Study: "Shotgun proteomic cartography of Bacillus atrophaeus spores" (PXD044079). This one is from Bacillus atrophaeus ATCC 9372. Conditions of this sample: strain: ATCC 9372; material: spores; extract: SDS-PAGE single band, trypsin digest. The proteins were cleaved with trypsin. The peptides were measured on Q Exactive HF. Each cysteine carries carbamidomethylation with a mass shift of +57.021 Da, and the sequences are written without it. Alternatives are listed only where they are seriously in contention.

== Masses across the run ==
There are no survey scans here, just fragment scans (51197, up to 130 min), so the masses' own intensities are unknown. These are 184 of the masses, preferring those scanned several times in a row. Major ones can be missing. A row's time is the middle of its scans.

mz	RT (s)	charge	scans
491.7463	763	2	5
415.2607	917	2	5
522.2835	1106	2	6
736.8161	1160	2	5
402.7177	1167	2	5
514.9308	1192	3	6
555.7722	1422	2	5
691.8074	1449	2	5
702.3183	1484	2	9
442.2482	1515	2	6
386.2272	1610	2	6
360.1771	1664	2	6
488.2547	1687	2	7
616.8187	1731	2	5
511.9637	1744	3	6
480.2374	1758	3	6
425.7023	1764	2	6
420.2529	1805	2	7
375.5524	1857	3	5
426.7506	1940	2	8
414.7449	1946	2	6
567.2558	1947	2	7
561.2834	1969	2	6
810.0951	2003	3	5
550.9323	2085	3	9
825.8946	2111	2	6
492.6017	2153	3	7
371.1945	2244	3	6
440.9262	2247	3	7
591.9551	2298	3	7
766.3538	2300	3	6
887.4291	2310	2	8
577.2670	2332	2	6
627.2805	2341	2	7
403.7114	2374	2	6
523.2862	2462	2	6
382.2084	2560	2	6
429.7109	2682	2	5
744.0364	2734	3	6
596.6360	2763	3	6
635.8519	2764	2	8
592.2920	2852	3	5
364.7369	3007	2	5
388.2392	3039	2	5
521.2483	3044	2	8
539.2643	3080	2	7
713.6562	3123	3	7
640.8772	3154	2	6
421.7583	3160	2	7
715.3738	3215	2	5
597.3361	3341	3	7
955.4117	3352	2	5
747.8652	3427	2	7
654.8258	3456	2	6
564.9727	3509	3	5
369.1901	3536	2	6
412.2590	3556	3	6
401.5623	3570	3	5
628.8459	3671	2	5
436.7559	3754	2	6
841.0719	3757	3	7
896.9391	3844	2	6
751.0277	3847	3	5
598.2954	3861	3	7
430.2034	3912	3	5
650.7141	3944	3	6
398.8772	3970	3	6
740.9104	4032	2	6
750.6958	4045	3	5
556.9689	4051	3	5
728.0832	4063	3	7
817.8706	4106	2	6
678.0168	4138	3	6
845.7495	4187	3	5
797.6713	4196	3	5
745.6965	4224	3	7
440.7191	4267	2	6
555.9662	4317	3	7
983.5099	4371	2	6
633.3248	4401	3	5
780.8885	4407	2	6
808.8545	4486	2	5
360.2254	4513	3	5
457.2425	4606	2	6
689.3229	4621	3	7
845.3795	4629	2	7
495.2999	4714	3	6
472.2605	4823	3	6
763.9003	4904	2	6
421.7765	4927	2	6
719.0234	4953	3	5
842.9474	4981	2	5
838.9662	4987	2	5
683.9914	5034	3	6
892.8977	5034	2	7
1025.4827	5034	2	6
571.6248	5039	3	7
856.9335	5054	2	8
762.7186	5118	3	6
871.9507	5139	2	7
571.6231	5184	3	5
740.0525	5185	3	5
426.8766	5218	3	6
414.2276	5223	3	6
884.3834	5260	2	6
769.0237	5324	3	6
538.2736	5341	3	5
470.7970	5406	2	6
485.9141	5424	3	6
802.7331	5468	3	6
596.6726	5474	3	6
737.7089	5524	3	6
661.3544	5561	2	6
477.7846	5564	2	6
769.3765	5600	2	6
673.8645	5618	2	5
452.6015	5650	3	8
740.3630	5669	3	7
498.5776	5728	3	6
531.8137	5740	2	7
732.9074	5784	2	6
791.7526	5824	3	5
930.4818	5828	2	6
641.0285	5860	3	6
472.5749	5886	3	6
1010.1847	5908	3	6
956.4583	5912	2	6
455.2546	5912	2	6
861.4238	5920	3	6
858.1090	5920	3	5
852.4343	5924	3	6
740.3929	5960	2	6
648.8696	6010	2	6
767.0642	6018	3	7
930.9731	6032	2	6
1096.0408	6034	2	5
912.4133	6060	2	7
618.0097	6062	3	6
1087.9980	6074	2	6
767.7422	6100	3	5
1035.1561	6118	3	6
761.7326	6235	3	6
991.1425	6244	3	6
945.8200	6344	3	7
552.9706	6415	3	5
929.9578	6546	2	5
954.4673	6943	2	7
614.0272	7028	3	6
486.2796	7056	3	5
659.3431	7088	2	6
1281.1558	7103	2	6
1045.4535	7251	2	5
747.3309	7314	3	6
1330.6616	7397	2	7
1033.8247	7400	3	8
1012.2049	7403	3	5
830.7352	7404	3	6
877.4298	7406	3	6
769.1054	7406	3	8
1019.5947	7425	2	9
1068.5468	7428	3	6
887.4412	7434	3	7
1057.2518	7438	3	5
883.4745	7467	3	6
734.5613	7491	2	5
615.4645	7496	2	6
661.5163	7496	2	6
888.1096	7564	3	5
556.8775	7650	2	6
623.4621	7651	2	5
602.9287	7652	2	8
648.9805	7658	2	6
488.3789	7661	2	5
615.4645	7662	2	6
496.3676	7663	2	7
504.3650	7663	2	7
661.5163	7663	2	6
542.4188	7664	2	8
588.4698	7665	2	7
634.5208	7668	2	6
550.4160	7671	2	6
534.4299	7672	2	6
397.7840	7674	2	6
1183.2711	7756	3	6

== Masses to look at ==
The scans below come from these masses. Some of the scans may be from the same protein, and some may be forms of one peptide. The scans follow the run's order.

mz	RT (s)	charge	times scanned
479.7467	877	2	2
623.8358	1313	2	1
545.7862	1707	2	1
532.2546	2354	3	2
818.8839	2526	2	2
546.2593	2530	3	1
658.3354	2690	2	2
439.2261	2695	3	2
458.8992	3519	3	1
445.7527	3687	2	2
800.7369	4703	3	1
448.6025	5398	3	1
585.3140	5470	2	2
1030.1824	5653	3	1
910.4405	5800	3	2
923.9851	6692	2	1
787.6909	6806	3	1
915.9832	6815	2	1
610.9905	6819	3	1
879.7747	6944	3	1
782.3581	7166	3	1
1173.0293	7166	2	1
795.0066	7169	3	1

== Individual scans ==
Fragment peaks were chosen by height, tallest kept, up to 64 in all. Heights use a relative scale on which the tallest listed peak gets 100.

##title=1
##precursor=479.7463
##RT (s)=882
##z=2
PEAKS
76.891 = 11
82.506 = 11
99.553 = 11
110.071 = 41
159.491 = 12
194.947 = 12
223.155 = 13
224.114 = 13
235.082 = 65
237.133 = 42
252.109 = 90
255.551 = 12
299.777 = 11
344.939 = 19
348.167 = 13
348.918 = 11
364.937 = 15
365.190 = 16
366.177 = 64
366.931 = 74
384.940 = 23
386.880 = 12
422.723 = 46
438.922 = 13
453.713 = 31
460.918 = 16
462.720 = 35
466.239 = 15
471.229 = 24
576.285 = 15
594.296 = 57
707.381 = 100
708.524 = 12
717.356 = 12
Sequence: NHLQQYR (confidence 99%)
Source protein: Spore photoproduct lyase (BATR1942_04730, A0ABM5LVC8)
Ion assignments: 110.071 = immonium H | 224.114 = a2+ | 235.082 = b2-NH3+ | 252.109 = b2+ | 348.167 = b3-NH3+ | 365.190 = b3+ | 422.723 = y6++ | 466.239 = y3+ | 471.229 = p-NH3++ | 576.285 = y4-H2O+ | 594.296 = y4+ | 707.381 = y5+

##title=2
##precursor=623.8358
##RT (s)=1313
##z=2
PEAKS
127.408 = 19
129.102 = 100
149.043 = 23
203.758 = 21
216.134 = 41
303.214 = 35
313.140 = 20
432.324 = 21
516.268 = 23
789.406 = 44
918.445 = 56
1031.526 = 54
Sequence: SKLELDEEKR (confidence 90%)
Source protein: Spore photoproduct lyase (BATR1942_04730, A0ABM5LVC8)
Ion assignments: 216.134 = b2+ | 303.214 = y2+ | 516.268 = y8++ | 789.406 = y6+ | 918.445 = y7+ | 1031.526 = y8+

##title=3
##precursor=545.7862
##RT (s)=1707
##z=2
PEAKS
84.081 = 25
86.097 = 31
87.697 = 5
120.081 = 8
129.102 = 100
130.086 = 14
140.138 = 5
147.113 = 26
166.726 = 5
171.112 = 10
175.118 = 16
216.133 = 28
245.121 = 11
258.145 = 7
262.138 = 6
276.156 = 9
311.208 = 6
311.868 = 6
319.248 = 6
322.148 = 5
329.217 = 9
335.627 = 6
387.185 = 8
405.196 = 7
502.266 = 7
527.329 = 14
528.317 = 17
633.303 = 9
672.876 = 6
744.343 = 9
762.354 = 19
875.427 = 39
Against scan 2, the neutral mass is about 156.10 Da lighter. The peaks in common include that scan's b2+. Shifted by that mass: that scan's y2+ to 147.113 (y1+ here), y6+ to 633.303 (y5+ here), y7+ to 762.354 (y6+ here), y8+ to 875.427 (y7+ here).
Sequence: SKLELDEEK (confidence 99%)
Source protein: Spore photoproduct lyase (BATR1942_04730, A0ABM5LVC8)
Ion assignments: 84.081 = immonium K-NH3 | 86.097 = immonium L/I | 129.102 = y1-H2O+ | 130.086 = y1-NH3+ | 147.113 = y1+ | 216.133 = b2+ | 258.145 = y2-H2O+ | 276.156 = y2+ | 311.208 = b3-H2O+ | 329.217 = b3+ | 387.185 = y3-H2O+ | 405.196 = y3+ | 502.266 = y8++ | 633.303 = y5+ | 744.343 = y6-H2O+ | 762.354 = y6+ | 875.427 = y7+

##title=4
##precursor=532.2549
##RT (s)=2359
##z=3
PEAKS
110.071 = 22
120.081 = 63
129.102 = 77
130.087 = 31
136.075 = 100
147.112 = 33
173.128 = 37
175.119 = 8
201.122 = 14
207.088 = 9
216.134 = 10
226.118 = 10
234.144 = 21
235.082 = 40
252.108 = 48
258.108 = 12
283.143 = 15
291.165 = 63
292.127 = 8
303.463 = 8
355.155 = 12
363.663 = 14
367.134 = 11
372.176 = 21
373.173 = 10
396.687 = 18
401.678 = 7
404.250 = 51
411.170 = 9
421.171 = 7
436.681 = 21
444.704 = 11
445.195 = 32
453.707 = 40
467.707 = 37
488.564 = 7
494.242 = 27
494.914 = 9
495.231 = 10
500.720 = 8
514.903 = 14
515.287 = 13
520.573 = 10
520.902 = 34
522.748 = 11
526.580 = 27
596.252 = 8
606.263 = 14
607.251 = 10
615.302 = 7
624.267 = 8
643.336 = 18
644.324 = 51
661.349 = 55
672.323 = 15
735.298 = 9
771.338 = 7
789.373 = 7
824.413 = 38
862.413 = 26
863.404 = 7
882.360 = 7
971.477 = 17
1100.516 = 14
Sequence: NHDKEFYQEIGSK (confidence 99%)
Source protein: General stress protein (BATR1942_20930, A0ABM5M4H7)
Ion assignments: 110.071 = immonium H | 120.081 = immonium F | 129.102 = y1-H2O+ | 130.087 = y1-NH3+ | 136.075 = immonium Y | 147.112 = y1+ | 216.134 = y2-H2O+ | 234.144 = y2+ | 235.082 = b2-NH3+ | 252.108 = b2+ | 258.108 = int QE | 291.165 = y3+ | 292.127 = int YQ | 367.134 = b3+ | 404.250 = y4+ | 421.171 = int YQE | 467.707 = b7++ | 495.231 = b4+ | 515.287 = y5-H2O+ | 526.580 = p-NH3+++ | 596.252 = b9++ | 606.263 = b5-H2O+ | 607.251 = b5-NH3+ | 624.267 = b5+ | 643.336 = y6-H2O+ | 644.324 = y6-NH3+ | 661.349 = y6+ | 672.323 = y11++ | 771.338 = b6+ | 824.413 = y7+ | 971.477 = y8+ | 1100.516 = y9+

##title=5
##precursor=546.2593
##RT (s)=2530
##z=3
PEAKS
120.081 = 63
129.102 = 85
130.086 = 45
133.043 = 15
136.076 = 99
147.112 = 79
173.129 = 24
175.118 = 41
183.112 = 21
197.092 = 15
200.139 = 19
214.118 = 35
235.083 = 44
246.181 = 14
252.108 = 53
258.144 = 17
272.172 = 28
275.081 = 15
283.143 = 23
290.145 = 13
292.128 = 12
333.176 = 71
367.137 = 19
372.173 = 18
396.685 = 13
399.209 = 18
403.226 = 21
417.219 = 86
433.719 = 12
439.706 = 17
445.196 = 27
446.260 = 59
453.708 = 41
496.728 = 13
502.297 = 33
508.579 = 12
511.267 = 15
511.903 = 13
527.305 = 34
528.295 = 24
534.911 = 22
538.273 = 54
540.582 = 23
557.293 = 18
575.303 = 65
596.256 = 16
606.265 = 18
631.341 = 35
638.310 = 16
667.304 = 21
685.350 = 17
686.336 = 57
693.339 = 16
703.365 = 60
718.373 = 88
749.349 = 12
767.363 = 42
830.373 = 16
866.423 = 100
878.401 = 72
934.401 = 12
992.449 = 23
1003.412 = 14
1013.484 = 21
Sequence: NHDKEFYQEIGEK (confidence 99%)
Source protein: General stress protein (BATR1942_20930, A0ABM5M4H7)
Ion assignments: 120.081 = immonium F | 129.102 = y1-H2O+ | 130.086 = y1-NH3+ | 136.076 = immonium Y | 147.112 = y1+ | 235.083 = b2-NH3+ | 252.108 = b2+ | 258.144 = y2-H2O+ | 292.128 = int YQ | 333.176 = y3+ | 367.137 = b3+ | 433.719 = y7++ | 446.260 = y4+ | 540.582 = p-NH3+++ | 557.293 = y5-H2O+ | 575.303 = y5+ | 596.256 = b9++ | 606.265 = b5-H2O+ | 685.350 = y6-H2O+ | 686.336 = y6-NH3+ | 703.365 = y6+ | 866.423 = y7+ | 934.401 = b7+ | 1013.484 = y8+

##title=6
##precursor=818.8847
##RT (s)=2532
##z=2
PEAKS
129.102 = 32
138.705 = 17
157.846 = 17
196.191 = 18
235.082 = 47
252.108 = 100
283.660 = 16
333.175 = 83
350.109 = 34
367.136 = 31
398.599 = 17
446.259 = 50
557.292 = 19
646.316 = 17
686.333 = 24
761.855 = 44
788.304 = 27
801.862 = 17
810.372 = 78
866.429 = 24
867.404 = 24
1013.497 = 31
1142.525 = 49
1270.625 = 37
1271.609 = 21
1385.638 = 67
Same neutral mass as scan 5, at another charge and at about the same time. The peaks in common include that scan's b2+, b3+, y3+, y4+, y7+ and y8+.
Sequence: NHDKEFYQEIGEK (confidence 99%)
Source protein: General stress protein (BATR1942_20930, A0ABM5M4H7)
Ion assignments: 129.102 = y1-H2O+ | 235.082 = b2-NH3+ | 252.108 = b2+ | 333.175 = y3+ | 350.109 = b3-NH3+ | 367.136 = b3+ | 446.259 = y4+ | 557.292 = y5-H2O+ | 686.333 = y6-NH3+ | 761.855 = y12++ | 810.372 = p-NH3++ | 866.429 = y7+ | 1013.497 = y8+ | 1142.525 = y9+ | 1270.625 = y10+ | 1385.638 = y11+

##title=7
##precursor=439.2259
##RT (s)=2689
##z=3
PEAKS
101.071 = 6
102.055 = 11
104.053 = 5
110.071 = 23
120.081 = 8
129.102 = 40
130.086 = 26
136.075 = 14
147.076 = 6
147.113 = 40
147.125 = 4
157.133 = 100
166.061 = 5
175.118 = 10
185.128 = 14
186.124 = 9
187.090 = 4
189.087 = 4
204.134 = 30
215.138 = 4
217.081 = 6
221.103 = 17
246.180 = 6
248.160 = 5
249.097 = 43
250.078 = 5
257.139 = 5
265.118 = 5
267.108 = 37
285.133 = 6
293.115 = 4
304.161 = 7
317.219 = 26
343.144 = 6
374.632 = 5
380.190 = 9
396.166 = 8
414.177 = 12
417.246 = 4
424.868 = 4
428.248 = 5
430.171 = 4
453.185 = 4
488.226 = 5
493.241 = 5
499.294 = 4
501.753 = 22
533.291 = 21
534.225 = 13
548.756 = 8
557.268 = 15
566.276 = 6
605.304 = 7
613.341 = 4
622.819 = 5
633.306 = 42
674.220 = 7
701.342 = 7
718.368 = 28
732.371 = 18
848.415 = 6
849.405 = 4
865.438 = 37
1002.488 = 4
Sequence: AIEHFGQSELGK (confidence 99%)
Source protein: Spore photoproduct lyase (BATR1942_04730, A0ABM5LVC8)
Ion assignments: 101.071 = immonium Q | 102.055 = immonium E | 110.071 = immonium H | 120.081 = immonium F | 129.102 = y1-H2O+ | 130.086 = y1-NH3+ | 147.113 = y1+ | 157.133 = a2+ | 185.128 = b2+ | 186.124 = y2-H2O+ | 189.087 = int SE-CO | 204.134 = y2+ | 217.081 = int SE | 249.097 = int EH-H2O | 257.139 = int HF-CO | 267.108 = int EH | 285.133 = int HF | 317.219 = y3+ | 380.190 = int IEH | 396.166 = int EHF-H2O | 414.177 = int EHF | 428.248 = y4-H2O+ | 493.241 = y9-NH3++ | 501.753 = y9++ | 533.291 = y5+ | 557.268 = y10-H2O++ | 566.276 = y10++ | 622.819 = y11++ | 701.342 = y7-NH3+ | 718.368 = y7+ | 848.415 = y8-NH3+ | 865.438 = y8+ | 1002.488 = y9+

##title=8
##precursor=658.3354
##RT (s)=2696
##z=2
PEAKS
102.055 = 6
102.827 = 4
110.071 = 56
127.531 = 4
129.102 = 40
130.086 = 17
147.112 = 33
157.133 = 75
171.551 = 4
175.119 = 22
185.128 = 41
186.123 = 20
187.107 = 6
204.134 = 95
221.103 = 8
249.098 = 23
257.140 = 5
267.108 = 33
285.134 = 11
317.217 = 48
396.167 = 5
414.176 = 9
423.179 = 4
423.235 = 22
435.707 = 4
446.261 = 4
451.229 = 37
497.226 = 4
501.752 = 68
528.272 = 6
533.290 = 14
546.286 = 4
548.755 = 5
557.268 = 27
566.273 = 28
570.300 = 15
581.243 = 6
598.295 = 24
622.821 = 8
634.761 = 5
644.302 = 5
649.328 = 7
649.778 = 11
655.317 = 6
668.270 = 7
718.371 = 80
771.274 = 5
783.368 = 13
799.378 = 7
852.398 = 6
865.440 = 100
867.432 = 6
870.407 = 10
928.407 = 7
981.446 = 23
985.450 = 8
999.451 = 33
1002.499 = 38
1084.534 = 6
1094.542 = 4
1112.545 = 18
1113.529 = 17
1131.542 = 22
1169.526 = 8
The same neutral mass as scan 7, at another charge and at about the same time. Recurring here: scan 7's y3+, y5+, y7+, y8+, y9+, y9++, y10++ and y11++.
Sequence: AIEHFGQSELGK (confidence 99%)
Source protein: Spore photoproduct lyase (BATR1942_04730, A0ABM5LVC8)
Ion assignments: 102.055 = immonium E | 110.071 = immonium H | 129.102 = y1-H2O+ | 130.086 = y1-NH3+ | 147.112 = y1+ | 157.133 = a2+ | 185.128 = b2+ | 186.123 = y2-H2O+ | 187.107 = y2-NH3+ | 204.134 = y2+ | 249.098 = int EH-H2O | 257.140 = int HF-CO | 267.108 = int EH | 285.134 = int HF | 317.217 = y3+ | 396.167 = int EHF-H2O | 414.176 = int EHF | 423.235 = a4+ | 435.707 = b8++ | 446.261 = y4+ | 451.229 = b4+ | 501.752 = y9++ | 533.290 = y5+ | 557.268 = y10-H2O++ | 566.273 = y10++ | 570.300 = a5+ | 598.295 = b5+ | 622.821 = y11++ | 649.328 = p-H2O++ | 655.317 = b6+ | 718.371 = y7+ | 783.368 = b7+ | 852.398 = b8-H2O+ | 865.440 = y8+ | 870.407 = b8+ | 981.446 = b9-H2O+ | 999.451 = b9+ | 1002.499 = y9+ | 1084.534 = a10+ | 1112.545 = b10+ | 1113.529 = y10-H2O+ | 1131.542 = y10+

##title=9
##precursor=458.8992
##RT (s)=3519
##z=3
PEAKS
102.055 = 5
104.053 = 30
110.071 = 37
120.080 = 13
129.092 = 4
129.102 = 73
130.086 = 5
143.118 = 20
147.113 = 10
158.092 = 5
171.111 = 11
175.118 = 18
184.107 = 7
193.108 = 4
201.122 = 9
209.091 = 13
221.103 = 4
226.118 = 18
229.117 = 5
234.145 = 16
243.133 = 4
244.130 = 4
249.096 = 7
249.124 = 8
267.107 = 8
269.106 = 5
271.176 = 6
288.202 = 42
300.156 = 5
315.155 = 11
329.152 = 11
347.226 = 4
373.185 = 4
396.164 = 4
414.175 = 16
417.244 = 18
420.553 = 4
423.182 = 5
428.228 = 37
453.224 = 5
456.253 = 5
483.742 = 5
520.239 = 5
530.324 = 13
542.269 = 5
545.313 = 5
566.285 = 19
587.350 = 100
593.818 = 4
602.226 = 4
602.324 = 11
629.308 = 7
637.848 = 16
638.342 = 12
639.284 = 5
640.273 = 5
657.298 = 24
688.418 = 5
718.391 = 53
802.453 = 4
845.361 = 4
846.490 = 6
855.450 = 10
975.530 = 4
Sequence: DKFEHMGIEIR (confidence 99%)
Source protein: Spore photoproduct lyase (BATR1942_04730, A0ABM5LVC8)
Ion assignments: 102.055 = immonium E | 104.053 = immonium M | 110.071 = immonium H | 120.080 = immonium F | 143.118 = int GI-CO | 158.092 = y1-NH3+ | 171.111 = int GI | 175.118 = y1+ | 226.118 = b2-H2O+ | 243.133 = int IE | 244.130 = b2+ | 249.096 = int EH-H2O | 267.107 = int EH | 269.106 = int HM | 271.176 = y2-NH3+ | 288.202 = y2+ | 300.156 = int GIE | 329.152 = b5++ | 373.185 = b3-H2O+ | 414.175 = b7-H2O++ | 417.244 = y3+ | 420.553 = y10+++ | 423.182 = b7++ | 428.228 = y7++ | 453.224 = p-NH3+++ | 483.742 = y8-H2O++ | 520.239 = b4+ | 530.324 = y4+ | 542.269 = int KFEH | 566.285 = y9++ | 587.350 = y5+ | 639.284 = b5-H2O+ | 640.273 = b5-NH3+ | 657.298 = b5+ | 718.391 = y6+ | 845.361 = b7+ | 855.450 = y7+

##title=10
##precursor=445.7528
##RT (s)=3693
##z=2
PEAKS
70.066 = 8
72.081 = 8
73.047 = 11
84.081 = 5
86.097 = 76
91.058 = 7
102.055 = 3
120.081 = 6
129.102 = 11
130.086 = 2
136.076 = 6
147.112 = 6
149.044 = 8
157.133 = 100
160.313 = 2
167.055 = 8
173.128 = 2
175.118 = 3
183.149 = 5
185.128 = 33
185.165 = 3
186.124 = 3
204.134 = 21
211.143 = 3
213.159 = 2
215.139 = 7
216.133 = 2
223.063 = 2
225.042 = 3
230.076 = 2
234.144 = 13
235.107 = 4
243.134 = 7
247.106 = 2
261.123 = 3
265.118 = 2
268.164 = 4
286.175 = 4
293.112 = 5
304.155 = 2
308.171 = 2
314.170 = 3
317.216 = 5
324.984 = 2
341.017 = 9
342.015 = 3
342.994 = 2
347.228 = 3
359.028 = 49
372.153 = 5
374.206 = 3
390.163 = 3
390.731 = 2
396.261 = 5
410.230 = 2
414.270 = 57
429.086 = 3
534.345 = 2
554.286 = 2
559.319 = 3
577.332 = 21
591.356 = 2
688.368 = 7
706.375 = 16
Sequence: ALEYPLGK (confidence 99%)
Source protein: Spore photoproduct lyase (BATR1942_04730, A0ABM5LVC8)
Ion assignments: 70.066 = immonium P | 84.081 = immonium K-NH3 | 86.097 = immonium L/I | 102.055 = immonium E | 129.102 = y1-H2O+ | 130.086 = y1-NH3+ | 136.076 = immonium Y | 147.112 = y1+ | 157.133 = a2+ | 183.149 = int PL-CO | 185.128 = b2+ | 186.124 = y2-H2O+ | 204.134 = y2+ | 211.143 = int PL | 215.139 = int LE-CO | 243.134 = int LE | 261.123 = int YP | 265.118 = int EY-CO | 268.164 = int PLG | 286.175 = a3+ | 293.112 = int EY | 314.170 = b3+ | 317.216 = y3+ | 372.153 = int EYP-H2O | 374.206 = int YPL | 390.163 = int EYP | 396.261 = y4-H2O+ | 410.230 = y7++ | 414.270 = y4+ | 577.332 = y5+ | 688.368 = y6-H2O+ | 706.375 = y6+

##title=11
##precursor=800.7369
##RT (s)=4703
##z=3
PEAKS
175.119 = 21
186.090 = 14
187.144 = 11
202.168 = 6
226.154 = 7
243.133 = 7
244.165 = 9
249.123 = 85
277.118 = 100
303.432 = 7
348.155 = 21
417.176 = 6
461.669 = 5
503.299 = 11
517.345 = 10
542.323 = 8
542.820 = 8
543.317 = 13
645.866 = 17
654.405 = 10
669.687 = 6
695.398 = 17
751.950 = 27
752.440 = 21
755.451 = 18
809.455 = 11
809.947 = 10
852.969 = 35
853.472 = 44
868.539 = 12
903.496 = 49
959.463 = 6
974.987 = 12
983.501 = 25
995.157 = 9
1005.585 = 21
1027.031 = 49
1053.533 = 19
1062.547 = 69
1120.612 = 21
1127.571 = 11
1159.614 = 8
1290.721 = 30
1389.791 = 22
Sequence: FEASCTSDIVGIDHLTHTLKR (confidence 99%)
Source protein: Spore photoproduct lyase (BATR1942_04730, A0ABM5LVC8)
Ion assignments: 175.119 = y1+ | 249.123 = a2+ | 277.118 = b2+ | 348.155 = b3+ | 417.176 = b4-H2O+ | 503.299 = y8++ | 517.345 = y4+ | 645.866 = y11++ | 654.405 = y5+ | 695.398 = y12++ | 751.950 = y13++ | 755.451 = y6+ | 809.455 = y14++ | 852.969 = y15++ | 853.472 = y15++ iso1 | 868.539 = y7+ | 903.496 = y16++ | 974.987 = y17-NH3++ | 983.501 = y17++ | 1005.585 = y8+ | 1027.031 = y18++ | 1053.533 = y19-H2O++ | 1062.547 = y19++ | 1120.612 = y9+ | 1290.721 = y11+ | 1389.791 = y12+

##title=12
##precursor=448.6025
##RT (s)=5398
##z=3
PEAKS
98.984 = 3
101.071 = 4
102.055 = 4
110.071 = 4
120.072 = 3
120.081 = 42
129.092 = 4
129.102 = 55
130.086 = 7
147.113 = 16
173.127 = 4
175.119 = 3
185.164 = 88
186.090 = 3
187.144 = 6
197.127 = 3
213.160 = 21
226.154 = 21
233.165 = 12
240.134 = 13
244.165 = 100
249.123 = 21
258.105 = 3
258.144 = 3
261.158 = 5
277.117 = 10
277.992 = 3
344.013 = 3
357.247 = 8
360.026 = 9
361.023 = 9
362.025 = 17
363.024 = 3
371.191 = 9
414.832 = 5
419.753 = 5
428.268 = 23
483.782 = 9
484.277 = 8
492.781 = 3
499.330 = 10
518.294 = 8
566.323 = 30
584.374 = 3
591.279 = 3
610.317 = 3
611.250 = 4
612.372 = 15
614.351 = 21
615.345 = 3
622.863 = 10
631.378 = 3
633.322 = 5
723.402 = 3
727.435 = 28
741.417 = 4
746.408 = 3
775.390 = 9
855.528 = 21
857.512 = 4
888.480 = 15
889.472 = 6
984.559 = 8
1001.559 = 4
Sequence: VLFEKLDAALPK (confidence 99%)
Source protein: Spore photoproduct lyase (BATR1942_04730, A0ABM5LVC8)
Ion assignments: 102.055 = immonium E | 120.081 = immonium F | 129.102 = y1-H2O+ | 130.086 = y1-NH3+ | 147.113 = y1+ | 185.164 = a2+ | 213.160 = b2+ | 226.154 = y2-H2O+ | 233.165 = int LF-CO | 240.134 = int EK-H2O | 244.165 = y2+ | 249.123 = int FE-CO | 258.105 = int DAA | 258.144 = int EK | 261.158 = int LF | 277.117 = int FE | 357.247 = y3+ | 371.191 = int LDAA | 419.753 = y8-NH3++ | 428.268 = y8++ | 483.782 = y9-H2O++ | 484.277 = y9-NH3++ | 518.294 = int LFEK | 566.323 = y10++ | 614.351 = y6+ | 622.863 = y11++ | 727.435 = y7+ | 855.528 = y8+

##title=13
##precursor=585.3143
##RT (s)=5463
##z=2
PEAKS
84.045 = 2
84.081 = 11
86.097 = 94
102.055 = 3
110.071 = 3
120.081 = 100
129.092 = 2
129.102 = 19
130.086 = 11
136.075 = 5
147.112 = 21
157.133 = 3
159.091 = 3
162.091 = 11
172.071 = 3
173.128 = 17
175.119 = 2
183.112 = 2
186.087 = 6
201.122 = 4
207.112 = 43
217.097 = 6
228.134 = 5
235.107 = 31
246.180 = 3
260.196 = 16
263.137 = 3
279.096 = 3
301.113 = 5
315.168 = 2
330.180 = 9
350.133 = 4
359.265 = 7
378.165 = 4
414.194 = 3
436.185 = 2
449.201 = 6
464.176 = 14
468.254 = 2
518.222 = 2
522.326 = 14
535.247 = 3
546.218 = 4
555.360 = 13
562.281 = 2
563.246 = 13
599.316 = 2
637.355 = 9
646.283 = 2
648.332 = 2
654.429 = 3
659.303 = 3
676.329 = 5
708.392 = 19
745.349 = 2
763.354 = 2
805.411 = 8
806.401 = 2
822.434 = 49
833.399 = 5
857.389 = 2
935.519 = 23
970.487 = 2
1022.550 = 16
Sequence: FSINADYVIK (confidence 99%)
Source protein: Spore photoproduct lyase (BATR1942_04730, A0ABM5LVC8)
Ion assignments: 84.081 = immonium K-NH3 | 86.097 = immonium L/I | 120.081 = immonium F | 129.102 = y1-H2O+ | 130.086 = y1-NH3+ | 136.075 = immonium Y | 147.112 = y1+ | 173.128 = int SI-CO | 183.112 = int SI-H2O | 186.087 = int NA | 201.122 = int SI | 207.112 = a2+ | 217.097 = b2-H2O+ | 228.134 = int IN | 235.107 = b2+ | 260.196 = y2+ | 263.137 = int YV | 279.096 = int DY | 301.113 = int NAD | 315.168 = int SIN | 330.180 = b3-H2O+ | 350.133 = int ADY | 359.265 = y3+ | 378.165 = int DYV | 449.201 = int ADYV | 464.176 = int NADY | 522.326 = y4+ | 637.355 = y5+ | 708.392 = y6+ | 805.411 = y7-NH3+ | 822.434 = y7+ | 935.519 = y8+ | 1022.550 = y9+
Likely co-fragmented peptide: GGGDKLAEELKVPLLGR (3+, m/z 584.67): 172.071 = b3+ | 175.119 = y1+ | 555.360 = y5+ | 599.316 = b7+ | 654.429 = y6+ | 970.487 = b10+

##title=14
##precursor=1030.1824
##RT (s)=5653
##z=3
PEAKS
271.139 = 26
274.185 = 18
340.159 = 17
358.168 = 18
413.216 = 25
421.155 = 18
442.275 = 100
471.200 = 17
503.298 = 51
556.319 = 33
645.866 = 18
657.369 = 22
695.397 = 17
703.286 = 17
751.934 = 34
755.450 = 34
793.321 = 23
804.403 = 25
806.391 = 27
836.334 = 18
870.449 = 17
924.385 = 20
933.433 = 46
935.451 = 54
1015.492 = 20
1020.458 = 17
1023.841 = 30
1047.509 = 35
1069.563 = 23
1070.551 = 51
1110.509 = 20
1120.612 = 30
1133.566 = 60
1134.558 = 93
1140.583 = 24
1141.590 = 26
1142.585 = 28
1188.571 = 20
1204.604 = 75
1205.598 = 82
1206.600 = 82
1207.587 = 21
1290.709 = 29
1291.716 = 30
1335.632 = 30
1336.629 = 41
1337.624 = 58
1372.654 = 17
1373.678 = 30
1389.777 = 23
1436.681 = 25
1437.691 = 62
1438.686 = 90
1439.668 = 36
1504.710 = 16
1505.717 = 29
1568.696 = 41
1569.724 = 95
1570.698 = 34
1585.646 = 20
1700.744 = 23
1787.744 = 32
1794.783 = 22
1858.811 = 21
Sequence: APDFTRFEASCTSDIVGIDHLTHTLKR via the M+1 peak (confidence 90%)
Source protein: Spore photoproduct lyase (BATR1942_04730, A0ABM5LVC8)
Ion assignments: 503.298 = y8++ | 645.866 = y11++ | 695.397 = y12++ | 751.934 = y13++ | 755.450 = y6+ | 793.321 = b14++ | 1023.841 = p-H2O+++ | 1110.509 = b20++ | 1120.612 = y9+ | 1290.709 = y11+ | 1291.716 = y11+ iso1 | 1336.629 = b24++ | 1389.777 = y12+ | 1585.646 = b14+

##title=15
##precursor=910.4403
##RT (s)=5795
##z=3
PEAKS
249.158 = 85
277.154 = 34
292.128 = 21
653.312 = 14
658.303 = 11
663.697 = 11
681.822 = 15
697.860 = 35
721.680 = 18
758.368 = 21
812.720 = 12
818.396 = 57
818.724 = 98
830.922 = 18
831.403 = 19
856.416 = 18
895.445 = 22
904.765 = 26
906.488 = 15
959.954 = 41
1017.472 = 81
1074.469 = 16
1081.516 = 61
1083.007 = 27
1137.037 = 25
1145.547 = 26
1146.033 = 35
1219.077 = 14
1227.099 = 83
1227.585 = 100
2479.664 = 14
Sequence: YIYQKDEEHELRETLESYIDR (confidence 90%)
Source protein: Spore photoproduct lyase (BATR1942_04730, A0ABM5LVC8)
Ion assignments: 249.158 = a2+ | 277.154 = b2+ | 292.128 = int YQ | 653.312 = y5+ | 697.860 = y11++ | 830.922 = y13++ | 895.445 = y7+ | 904.765 = p-NH3+++ | 959.954 = y15++ | 1017.472 = y16++ | 1081.516 = y17++ | 1137.037 = y18-NH3++ | 1145.547 = y18++ | 1227.099 = y19++

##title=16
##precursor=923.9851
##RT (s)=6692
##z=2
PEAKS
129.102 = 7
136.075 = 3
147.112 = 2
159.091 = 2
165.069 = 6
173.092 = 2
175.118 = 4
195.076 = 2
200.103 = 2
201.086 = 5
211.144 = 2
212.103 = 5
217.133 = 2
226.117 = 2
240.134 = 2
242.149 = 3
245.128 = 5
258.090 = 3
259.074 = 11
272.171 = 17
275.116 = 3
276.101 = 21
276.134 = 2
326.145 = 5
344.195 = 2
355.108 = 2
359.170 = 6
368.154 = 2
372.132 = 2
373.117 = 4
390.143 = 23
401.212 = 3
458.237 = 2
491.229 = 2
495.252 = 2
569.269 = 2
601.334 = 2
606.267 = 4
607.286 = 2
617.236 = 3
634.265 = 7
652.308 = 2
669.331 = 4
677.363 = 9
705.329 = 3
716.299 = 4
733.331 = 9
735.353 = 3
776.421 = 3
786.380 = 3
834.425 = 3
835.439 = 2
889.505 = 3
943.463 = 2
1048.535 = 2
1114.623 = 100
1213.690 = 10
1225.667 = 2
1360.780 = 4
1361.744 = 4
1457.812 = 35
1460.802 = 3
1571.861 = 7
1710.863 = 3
Sequence: M[Oxidation]QNPFVPQLVYIEPR (confidence 90%)
Source protein: Spore photoproduct lyase (BATR1942_04730, A0ABM5LVC8)
Ion assignments: 136.075 = immonium Y | 175.118 = y1+ | 212.103 = b2-CH4SO+ | 217.133 = int PF-CO | 226.117 = int PQ | 242.149 = int QL | 245.128 = int PF | 258.090 = b2-H2O+ | 259.074 = b2-NH3+ | 272.171 = y2+ | 276.101 = b2+ | 326.145 = b3-CH4SO+ | 344.195 = int PFV | 359.170 = int NPF | 372.132 = b3-H2O+ | 373.117 = b3-NH3+ | 390.143 = b3+ | 401.212 = y3+ | 458.237 = int NPFV | 601.334 = int PQLVY | 606.267 = a5+ | 617.236 = b5-NH3+ | 634.265 = b5+ | 669.331 = b6-CH4SO+ | 677.363 = y5+ | 716.299 = b6-NH3+ | 733.331 = b6+ | 776.421 = y6+ | 889.505 = y7+ | 1114.623 = y9+ | 1213.690 = y10+ | 1457.812 = y12+ | 1571.861 = y13+

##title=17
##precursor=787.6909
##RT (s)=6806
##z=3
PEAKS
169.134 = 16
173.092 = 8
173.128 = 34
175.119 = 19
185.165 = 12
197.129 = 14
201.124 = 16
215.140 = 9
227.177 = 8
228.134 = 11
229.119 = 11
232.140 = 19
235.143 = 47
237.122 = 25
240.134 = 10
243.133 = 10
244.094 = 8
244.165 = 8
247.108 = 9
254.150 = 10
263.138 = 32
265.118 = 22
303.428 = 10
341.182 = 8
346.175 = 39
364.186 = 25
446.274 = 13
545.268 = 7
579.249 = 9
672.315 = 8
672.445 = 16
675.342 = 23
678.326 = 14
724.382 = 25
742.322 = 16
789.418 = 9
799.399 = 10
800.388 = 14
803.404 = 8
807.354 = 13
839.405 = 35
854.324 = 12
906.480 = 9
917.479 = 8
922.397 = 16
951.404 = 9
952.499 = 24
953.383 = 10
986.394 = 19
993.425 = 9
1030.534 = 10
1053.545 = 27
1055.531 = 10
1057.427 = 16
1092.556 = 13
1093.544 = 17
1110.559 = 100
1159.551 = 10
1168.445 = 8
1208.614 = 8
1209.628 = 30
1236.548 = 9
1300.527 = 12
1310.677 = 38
Sequence: TYVNVEEILDQADEYM[Oxidation]QER (confidence 90%)
Source protein: Spore photoproduct lyase (BATR1942_04730, A0ABM5LVC8)
Ion assignments: 175.119 = y1+ | 237.122 = a2+ | 247.108 = b2-H2O+ | 265.118 = b2+ | 346.175 = b3-H2O+ | 364.186 = b3+ | 579.249 = y4+ | 678.326 = y5-CH4SO+ | 742.322 = y5+ | 854.324 = y6-NH3+ | 922.397 = y7-CH4SO+ | 986.394 = y7+ | 993.425 = y8-CH4SO+ | 1057.427 = y8+ | 1159.551 = b10-NH3+ | 1168.445 = y9-NH3+ | 1300.527 = y10+

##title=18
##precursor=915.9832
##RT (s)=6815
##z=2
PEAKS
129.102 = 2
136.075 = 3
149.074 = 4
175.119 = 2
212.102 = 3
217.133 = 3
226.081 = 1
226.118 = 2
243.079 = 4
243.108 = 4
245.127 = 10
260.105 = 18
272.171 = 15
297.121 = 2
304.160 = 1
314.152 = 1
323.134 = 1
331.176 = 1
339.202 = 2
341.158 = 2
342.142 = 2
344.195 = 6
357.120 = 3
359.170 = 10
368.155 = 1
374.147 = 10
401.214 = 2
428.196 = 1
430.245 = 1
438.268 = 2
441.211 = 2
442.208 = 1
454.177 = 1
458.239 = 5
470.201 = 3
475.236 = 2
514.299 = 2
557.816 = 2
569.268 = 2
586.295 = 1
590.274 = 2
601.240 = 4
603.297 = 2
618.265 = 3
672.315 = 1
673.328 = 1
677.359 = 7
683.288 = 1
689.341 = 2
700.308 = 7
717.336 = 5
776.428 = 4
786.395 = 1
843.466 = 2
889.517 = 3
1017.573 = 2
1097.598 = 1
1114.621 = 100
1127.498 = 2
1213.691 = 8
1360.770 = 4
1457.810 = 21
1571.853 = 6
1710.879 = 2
Compared with scan 16, the neutral mass is about 16.00 Da lighter. Shared peaks include that scan's y3+, y5+, y6+, y7+, y9+, y10+, y12+ and y13+. Moved by the same mass: scan 16's b2+ to 260.105, b3+ to 374.147, b5+ to 618.265, b6+ to 717.336.
Sequence: MQNPFVPQLVYIEPR (confidence 99%)
Source protein: Spore photoproduct lyase (BATR1942_04730, A0ABM5LVC8)
Ion assignments: 136.075 = immonium Y | 175.119 = y1+ | 212.102 = int NP | 217.133 = int PF-CO | 226.118 = int PQ | 243.079 = b2-NH3+ | 243.108 = int QN | 245.127 = int PF | 260.105 = b2+ | 272.171 = y2+ | 339.202 = int PQL | 344.195 = int PFV | 357.120 = b3-NH3+ | 359.170 = int NPF | 374.147 = b3+ | 401.214 = y3+ | 438.268 = int VPQL | 454.177 = b4-NH3+ | 458.239 = int NPFV | 514.299 = y4+ | 557.816 = y9++ | 590.274 = a5+ | 601.240 = b5-NH3+ | 618.265 = b5+ | 677.359 = y5+ | 689.341 = a6+ | 700.308 = b6-NH3+ | 717.336 = b6+ | 776.428 = y6+ | 889.517 = y7+ | 1017.573 = y8+ | 1097.598 = y9-NH3+ | 1114.621 = y9+ | 1213.691 = y10+ | 1360.770 = y11+ | 1457.810 = y12+ | 1571.853 = y13+

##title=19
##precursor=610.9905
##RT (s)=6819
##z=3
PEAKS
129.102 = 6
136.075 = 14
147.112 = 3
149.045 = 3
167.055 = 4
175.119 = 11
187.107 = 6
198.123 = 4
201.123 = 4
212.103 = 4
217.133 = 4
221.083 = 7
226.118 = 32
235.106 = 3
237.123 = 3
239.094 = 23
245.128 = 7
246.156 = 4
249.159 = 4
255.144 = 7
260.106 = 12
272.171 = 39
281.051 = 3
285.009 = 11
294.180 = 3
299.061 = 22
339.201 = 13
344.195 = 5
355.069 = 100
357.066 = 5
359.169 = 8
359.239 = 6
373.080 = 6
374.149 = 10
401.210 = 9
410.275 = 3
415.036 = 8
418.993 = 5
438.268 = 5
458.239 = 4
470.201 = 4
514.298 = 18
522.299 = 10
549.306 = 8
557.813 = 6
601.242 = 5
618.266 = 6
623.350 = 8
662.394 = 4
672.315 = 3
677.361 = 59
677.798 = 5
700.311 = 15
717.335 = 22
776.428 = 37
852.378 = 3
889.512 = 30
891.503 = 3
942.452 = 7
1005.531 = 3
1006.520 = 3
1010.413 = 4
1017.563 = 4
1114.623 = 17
The same neutral mass as scan 18, in a different charge state and at about the same time. The peaks in common include scan 18's y3+, y4+, y5+, y6+, y7+, y8+, y9+ and y9++.
Sequence: MQNPFVPQLVYIEPR (confidence 99%)
Source protein: Spore photoproduct lyase (BATR1942_04730, A0ABM5LVC8)
Ion assignments: 136.075 = immonium Y | 175.119 = y1+ | 198.123 = int PQ-CO | 212.103 = int NP | 217.133 = int PF-CO | 226.118 = int PQ | 245.128 = int PF | 255.144 = y2-NH3+ | 260.106 = b2+ | 272.171 = y2+ | 339.201 = int PQL | 344.195 = int PFV | 359.169 = int NPF | 374.149 = b3+ | 401.210 = y3+ | 438.268 = int VPQL | 458.239 = int NPFV | 514.298 = y4+ | 549.306 = y9-NH3++ | 557.813 = y9++ | 601.242 = b5-NH3+ | 618.266 = b5+ | 677.361 = y5+ | 700.311 = b6-NH3+ | 717.335 = b6+ | 776.428 = y6+ | 889.512 = y7+ | 942.452 = b8+ | 1017.563 = y8+ | 1114.623 = y9+

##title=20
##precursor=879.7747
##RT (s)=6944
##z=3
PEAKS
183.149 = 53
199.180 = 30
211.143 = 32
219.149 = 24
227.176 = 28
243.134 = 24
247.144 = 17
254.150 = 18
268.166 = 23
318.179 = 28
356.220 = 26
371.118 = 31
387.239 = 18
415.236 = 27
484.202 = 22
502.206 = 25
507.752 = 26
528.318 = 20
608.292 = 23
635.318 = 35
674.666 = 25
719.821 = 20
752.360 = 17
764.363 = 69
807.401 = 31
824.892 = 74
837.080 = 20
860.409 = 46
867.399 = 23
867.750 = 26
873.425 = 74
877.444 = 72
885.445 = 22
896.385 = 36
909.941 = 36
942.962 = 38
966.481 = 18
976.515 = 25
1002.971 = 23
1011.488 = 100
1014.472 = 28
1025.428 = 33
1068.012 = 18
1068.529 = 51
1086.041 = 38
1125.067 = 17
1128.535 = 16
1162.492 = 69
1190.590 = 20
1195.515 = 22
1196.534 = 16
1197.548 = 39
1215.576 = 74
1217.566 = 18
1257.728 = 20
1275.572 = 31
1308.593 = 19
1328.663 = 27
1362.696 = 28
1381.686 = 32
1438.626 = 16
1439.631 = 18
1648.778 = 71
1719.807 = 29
Sequence: AGYPLGFIVAPIYIHEGWEEGYR (confidence 99%)
Source protein: Spore photoproduct lyase (BATR1942_04730, A0ABM5LVC8)
Ion assignments: 268.166 = int PLG | 318.179 = int LGF | 415.236 = int PLGF | 528.318 = int PLGFI | 719.821 = y11++ | 824.892 = y13++ | 860.409 = y14++ | 896.385 = y7+ | 909.941 = y15++ | 966.481 = y16++ | 1025.428 = y8+ | 1068.529 = y18++ | 1125.067 = y19++ | 1162.492 = y9+ | 1275.572 = y10+ | 1438.626 = y11+ | 1439.631 = y11+ iso1 | 1648.778 = y13+ | 1719.807 = y14+
Likely co-fragmented peptide: ESGDLIHDAQELISNHLETVMER (3+, m/z 879.43): 635.318 = y5+ | 752.360 = b7+ | 764.363 = y6+ | 877.444 = y7+ | 1195.515 = b11+ | 1215.576 = y10+ | 1328.663 = y11+

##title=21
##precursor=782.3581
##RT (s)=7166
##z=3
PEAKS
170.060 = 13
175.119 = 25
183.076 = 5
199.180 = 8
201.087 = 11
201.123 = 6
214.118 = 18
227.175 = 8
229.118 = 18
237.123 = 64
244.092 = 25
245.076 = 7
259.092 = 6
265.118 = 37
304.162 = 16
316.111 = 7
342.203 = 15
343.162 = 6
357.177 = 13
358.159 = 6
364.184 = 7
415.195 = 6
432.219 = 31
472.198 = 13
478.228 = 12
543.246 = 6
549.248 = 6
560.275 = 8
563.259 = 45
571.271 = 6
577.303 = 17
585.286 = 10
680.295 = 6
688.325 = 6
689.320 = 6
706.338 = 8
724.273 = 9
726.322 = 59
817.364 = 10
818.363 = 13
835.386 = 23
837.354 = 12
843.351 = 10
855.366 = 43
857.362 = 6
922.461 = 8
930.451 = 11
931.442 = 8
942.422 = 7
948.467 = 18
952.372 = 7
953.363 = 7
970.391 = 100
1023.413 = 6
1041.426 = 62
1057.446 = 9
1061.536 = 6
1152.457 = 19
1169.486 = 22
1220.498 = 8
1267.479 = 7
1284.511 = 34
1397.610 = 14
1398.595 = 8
Relative to scan 17, the neutral mass is about 16.00 Da lighter. Recurring here: scan 17's b2+, b3+ and y1+. Moved by the same mass: that scan's y4+ to 563.259, y5+ to 726.322, y7+ to 970.391, y8+ to 1041.426, y10+ to 1284.511.
Sequence: TYVNVEEILDQADEYMQER (confidence 99%)
Source protein: Spore photoproduct lyase (BATR1942_04730, A0ABM5LVC8)
Ion assignments: 175.119 = y1+ | 199.180 = int IL-CO | 201.123 = int VE-CO | 214.118 = int VN | 227.175 = int IL | 229.118 = int VE | 237.123 = a2+ | 244.092 = int DQ | 245.076 = int DE | 259.092 = int EE | 265.118 = b2+ | 304.162 = y2+ | 316.111 = int ADE | 342.203 = int ILD | 343.162 = int NVE | 357.177 = int LDQ | 358.159 = int VEE | 364.184 = b3+ | 415.195 = y3-NH3+ | 432.219 = y3+ | 478.228 = b4+ | 560.275 = b5-NH3+ | 563.259 = y4+ | 577.303 = b5+ | 688.325 = b6-H2O+ | 689.320 = b6-NH3+ | 706.338 = b6+ | 726.322 = y5+ | 817.364 = b7-H2O+ | 818.363 = b7-NH3+ | 835.386 = b7+ | 837.354 = y6-H2O+ | 855.366 = y6+ | 930.451 = b8-H2O+ | 931.442 = b8-NH3+ | 948.467 = b8+ | 952.372 = y7-H2O+ | 953.363 = y7-NH3+ | 970.391 = y7+ | 1023.413 = y8-H2O+ | 1041.426 = y8+ | 1152.457 = y9-NH3+ | 1169.486 = y9+ | 1267.479 = y10-NH3+ | 1284.511 = y10+ | 1397.610 = y11+

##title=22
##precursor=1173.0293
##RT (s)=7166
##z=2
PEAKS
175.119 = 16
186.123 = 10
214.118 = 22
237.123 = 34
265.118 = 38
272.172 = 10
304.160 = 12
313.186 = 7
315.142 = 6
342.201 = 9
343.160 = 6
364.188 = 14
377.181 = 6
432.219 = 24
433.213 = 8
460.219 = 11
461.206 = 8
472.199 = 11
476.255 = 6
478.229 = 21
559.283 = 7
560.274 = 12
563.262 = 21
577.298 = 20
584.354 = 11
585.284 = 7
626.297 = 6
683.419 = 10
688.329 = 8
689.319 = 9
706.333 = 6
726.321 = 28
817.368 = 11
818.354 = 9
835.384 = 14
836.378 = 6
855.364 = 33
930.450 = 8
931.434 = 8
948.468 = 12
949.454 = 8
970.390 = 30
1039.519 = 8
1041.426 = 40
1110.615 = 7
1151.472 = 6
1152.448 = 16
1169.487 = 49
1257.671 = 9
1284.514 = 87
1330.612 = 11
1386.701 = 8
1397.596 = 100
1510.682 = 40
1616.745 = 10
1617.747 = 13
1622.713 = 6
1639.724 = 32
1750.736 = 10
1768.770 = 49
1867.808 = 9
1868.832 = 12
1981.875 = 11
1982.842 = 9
Same neutral mass as scan 21, at another charge and at about the same time. Shared peaks include that scan's y4+, y5+, y6+, y7+, y8+, y9+, y10+ and y11+.
Sequence: TYVNVEEILDQADEYMQER (confidence 99%)
Source protein: Spore photoproduct lyase (BATR1942_04730, A0ABM5LVC8)
Ion assignments: 175.119 = y1+ | 186.123 = int VN-CO | 214.118 = int VN | 237.123 = a2+ | 265.118 = b2+ | 304.160 = y2+ | 313.186 = int VNV | 342.201 = int ILD | 343.160 = int NVE | 364.188 = b3+ | 377.181 = int YVN | 432.219 = y3+ | 460.219 = b4-H2O+ | 461.206 = b4-NH3+ | 472.199 = int NVEE | 478.229 = b4+ | 559.283 = b5-H2O+ | 560.274 = b5-NH3+ | 563.262 = y4+ | 577.298 = b5+ | 688.329 = b6-H2O+ | 689.319 = b6-NH3+ | 706.333 = b6+ | 726.321 = y5+ | 817.368 = b7-H2O+ | 818.354 = b7-NH3+ | 835.384 = b7+ | 855.364 = y6+ | 930.450 = b8-H2O+ | 931.434 = b8-NH3+ | 948.468 = b8+ | 970.390 = y7+ | 1041.426 = y8+ | 1151.472 = y9-H2O+ | 1169.487 = y9+ | 1284.514 = y10+ | 1397.596 = y11+ | 1510.682 = y12+ | 1639.724 = y13+ | 1768.770 = y14+ | 1981.875 = y16+

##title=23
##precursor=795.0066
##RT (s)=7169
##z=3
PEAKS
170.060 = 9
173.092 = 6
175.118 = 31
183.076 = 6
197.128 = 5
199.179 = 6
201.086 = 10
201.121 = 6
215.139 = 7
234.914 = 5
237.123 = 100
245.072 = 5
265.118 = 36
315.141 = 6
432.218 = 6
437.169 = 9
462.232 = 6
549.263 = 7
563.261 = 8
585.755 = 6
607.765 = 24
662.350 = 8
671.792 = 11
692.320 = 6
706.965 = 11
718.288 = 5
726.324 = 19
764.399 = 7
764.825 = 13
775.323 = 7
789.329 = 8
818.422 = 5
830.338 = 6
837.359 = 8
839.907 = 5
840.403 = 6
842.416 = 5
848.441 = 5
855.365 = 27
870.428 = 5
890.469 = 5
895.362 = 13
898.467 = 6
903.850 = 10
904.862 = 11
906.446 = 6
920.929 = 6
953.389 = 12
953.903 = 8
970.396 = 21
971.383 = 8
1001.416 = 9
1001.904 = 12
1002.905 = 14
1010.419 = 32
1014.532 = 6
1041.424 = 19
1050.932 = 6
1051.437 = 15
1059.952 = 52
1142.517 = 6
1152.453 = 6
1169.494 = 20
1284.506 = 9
Relative to scan 21, the neutral mass is about 37.95 Da heavier. The peaks in common include that scan's y3+, y4+, y5+, y6+, y7+, y8+, y9+ and y10+.
Sequence: TYVNVEEILDQADEYMQER with a calcium ion in place of two protons (+37.947 Da); the site is not settled (confidence 90%)
Source protein: Spore photoproduct lyase (BATR1942_04730, A0ABM5LVC8)
Ion assignments: 175.118 = y1+ | 237.123 = a2+ | 265.118 = b2+ | 432.218 = y3+ | 563.261 = y4+ | 706.965 = y17+++ | 726.324 = y5+ | 789.329 = p-NH3+++ | 837.359 = y6-H2O+ | 855.365 = y6+ | 895.362 = y14-NH3++ | 903.850 = y14++ | 953.389 = y15++ | 970.396 = y7+ | 1001.416 = y16-H2O++ | 1001.904 = y16-NH3++ | 1010.419 = y16++ | 1041.424 = y8+ | 1050.932 = y17-H2O++ | 1051.437 = y17-NH3++ | 1059.952 = y17++ | 1152.453 = y9-NH3+ | 1169.494 = y9+ | 1284.506 = y10+

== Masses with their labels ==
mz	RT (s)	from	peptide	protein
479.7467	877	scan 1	NHLQQYR	Spore photoproduct lyase (A0ABM5LVC8)
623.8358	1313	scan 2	SKLELDEEKR	Spore photoproduct lyase (A0ABM5LVC8)
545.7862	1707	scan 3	SKLELDEEK	Spore photoproduct lyase (A0ABM5LVC8)
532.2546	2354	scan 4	NHDKEFYQEIGSK	General stress protein (A0ABM5M4H7)
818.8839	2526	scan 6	NHDKEFYQEIGEK	General stress protein (A0ABM5M4H7)
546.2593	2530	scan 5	NHDKEFYQEIGEK	General stress protein (A0ABM5M4H7)
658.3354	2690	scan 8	AIEHFGQSELGK	Spore photoproduct lyase (A0ABM5LVC8)
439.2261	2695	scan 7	AIEHFGQSELGK	Spore photoproduct lyase (A0ABM5LVC8)
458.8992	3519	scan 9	DKFEHMGIEIR	Spore photoproduct lyase (A0ABM5LVC8)
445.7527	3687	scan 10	ALEYPLGK	Spore photoproduct lyase (A0ABM5LVC8)
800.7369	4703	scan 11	FEASCTSDIVGIDHLTHTLKR	Spore photoproduct lyase (A0ABM5LVC8)
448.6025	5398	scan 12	VLFEKLDAALPK	Spore photoproduct lyase (A0ABM5LVC8)
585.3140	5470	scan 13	FSINADYVIK	Spore photoproduct lyase (A0ABM5LVC8)
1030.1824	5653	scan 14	APDFTRFEASCTSDIVGIDHLTHTLKR via the M+1 peak	Spore photoproduct lyase (A0ABM5LVC8)
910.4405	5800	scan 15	YIYQKDEEHELRETLESYIDR	Spore photoproduct lyase (A0ABM5LVC8)
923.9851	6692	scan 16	M[Oxidation]QNPFVPQLVYIEPR	Spore photoproduct lyase (A0ABM5LVC8)
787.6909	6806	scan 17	TYVNVEEILDQADEYM[Oxidation]QER	Spore photoproduct lyase (A0ABM5LVC8)
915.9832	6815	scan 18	MQNPFVPQLVYIEPR	Spore photoproduct lyase (A0ABM5LVC8)
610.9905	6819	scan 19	MQNPFVPQLVYIEPR	Spore photoproduct lyase (A0ABM5LVC8)
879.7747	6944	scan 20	AGYPLGFIVAPIYIHEGWEEGYR	Spore photoproduct lyase (A0ABM5LVC8)
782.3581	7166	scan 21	TYVNVEEILDQADEYMQER	Spore photoproduct lyase (A0ABM5LVC8)
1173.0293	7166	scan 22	TYVNVEEILDQADEYMQER	Spore photoproduct lyase (A0ABM5LVC8)
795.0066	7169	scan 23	TYVNVEEILDQADEYMQER plus a calcium ion in place of two protons (+37.947 Da), site not determined	Spore photoproduct lyase (A0ABM5LVC8)

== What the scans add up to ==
- Scans 1, 2, 3, 7, 8, 9, 10, 11, 12, 13, 14, 15, 16, 17, 18, 19, 20, 21, 22 and 23: 14 peptides of Spore photoproduct lyase (BATR1942_04730, A0ABM5LVC8). These scans cover residues 1-23, 27-37, 52-58, 112-169, 195-204, 226-260, 290-299 and 311-331 of its 342 residues.
- Scans 4, 5 and 6: 2 peptides of General stress protein (BATR1942_20930, A0ABM5M4H7). These scans cover residues 23-35 and 43-55 of its 64 residues.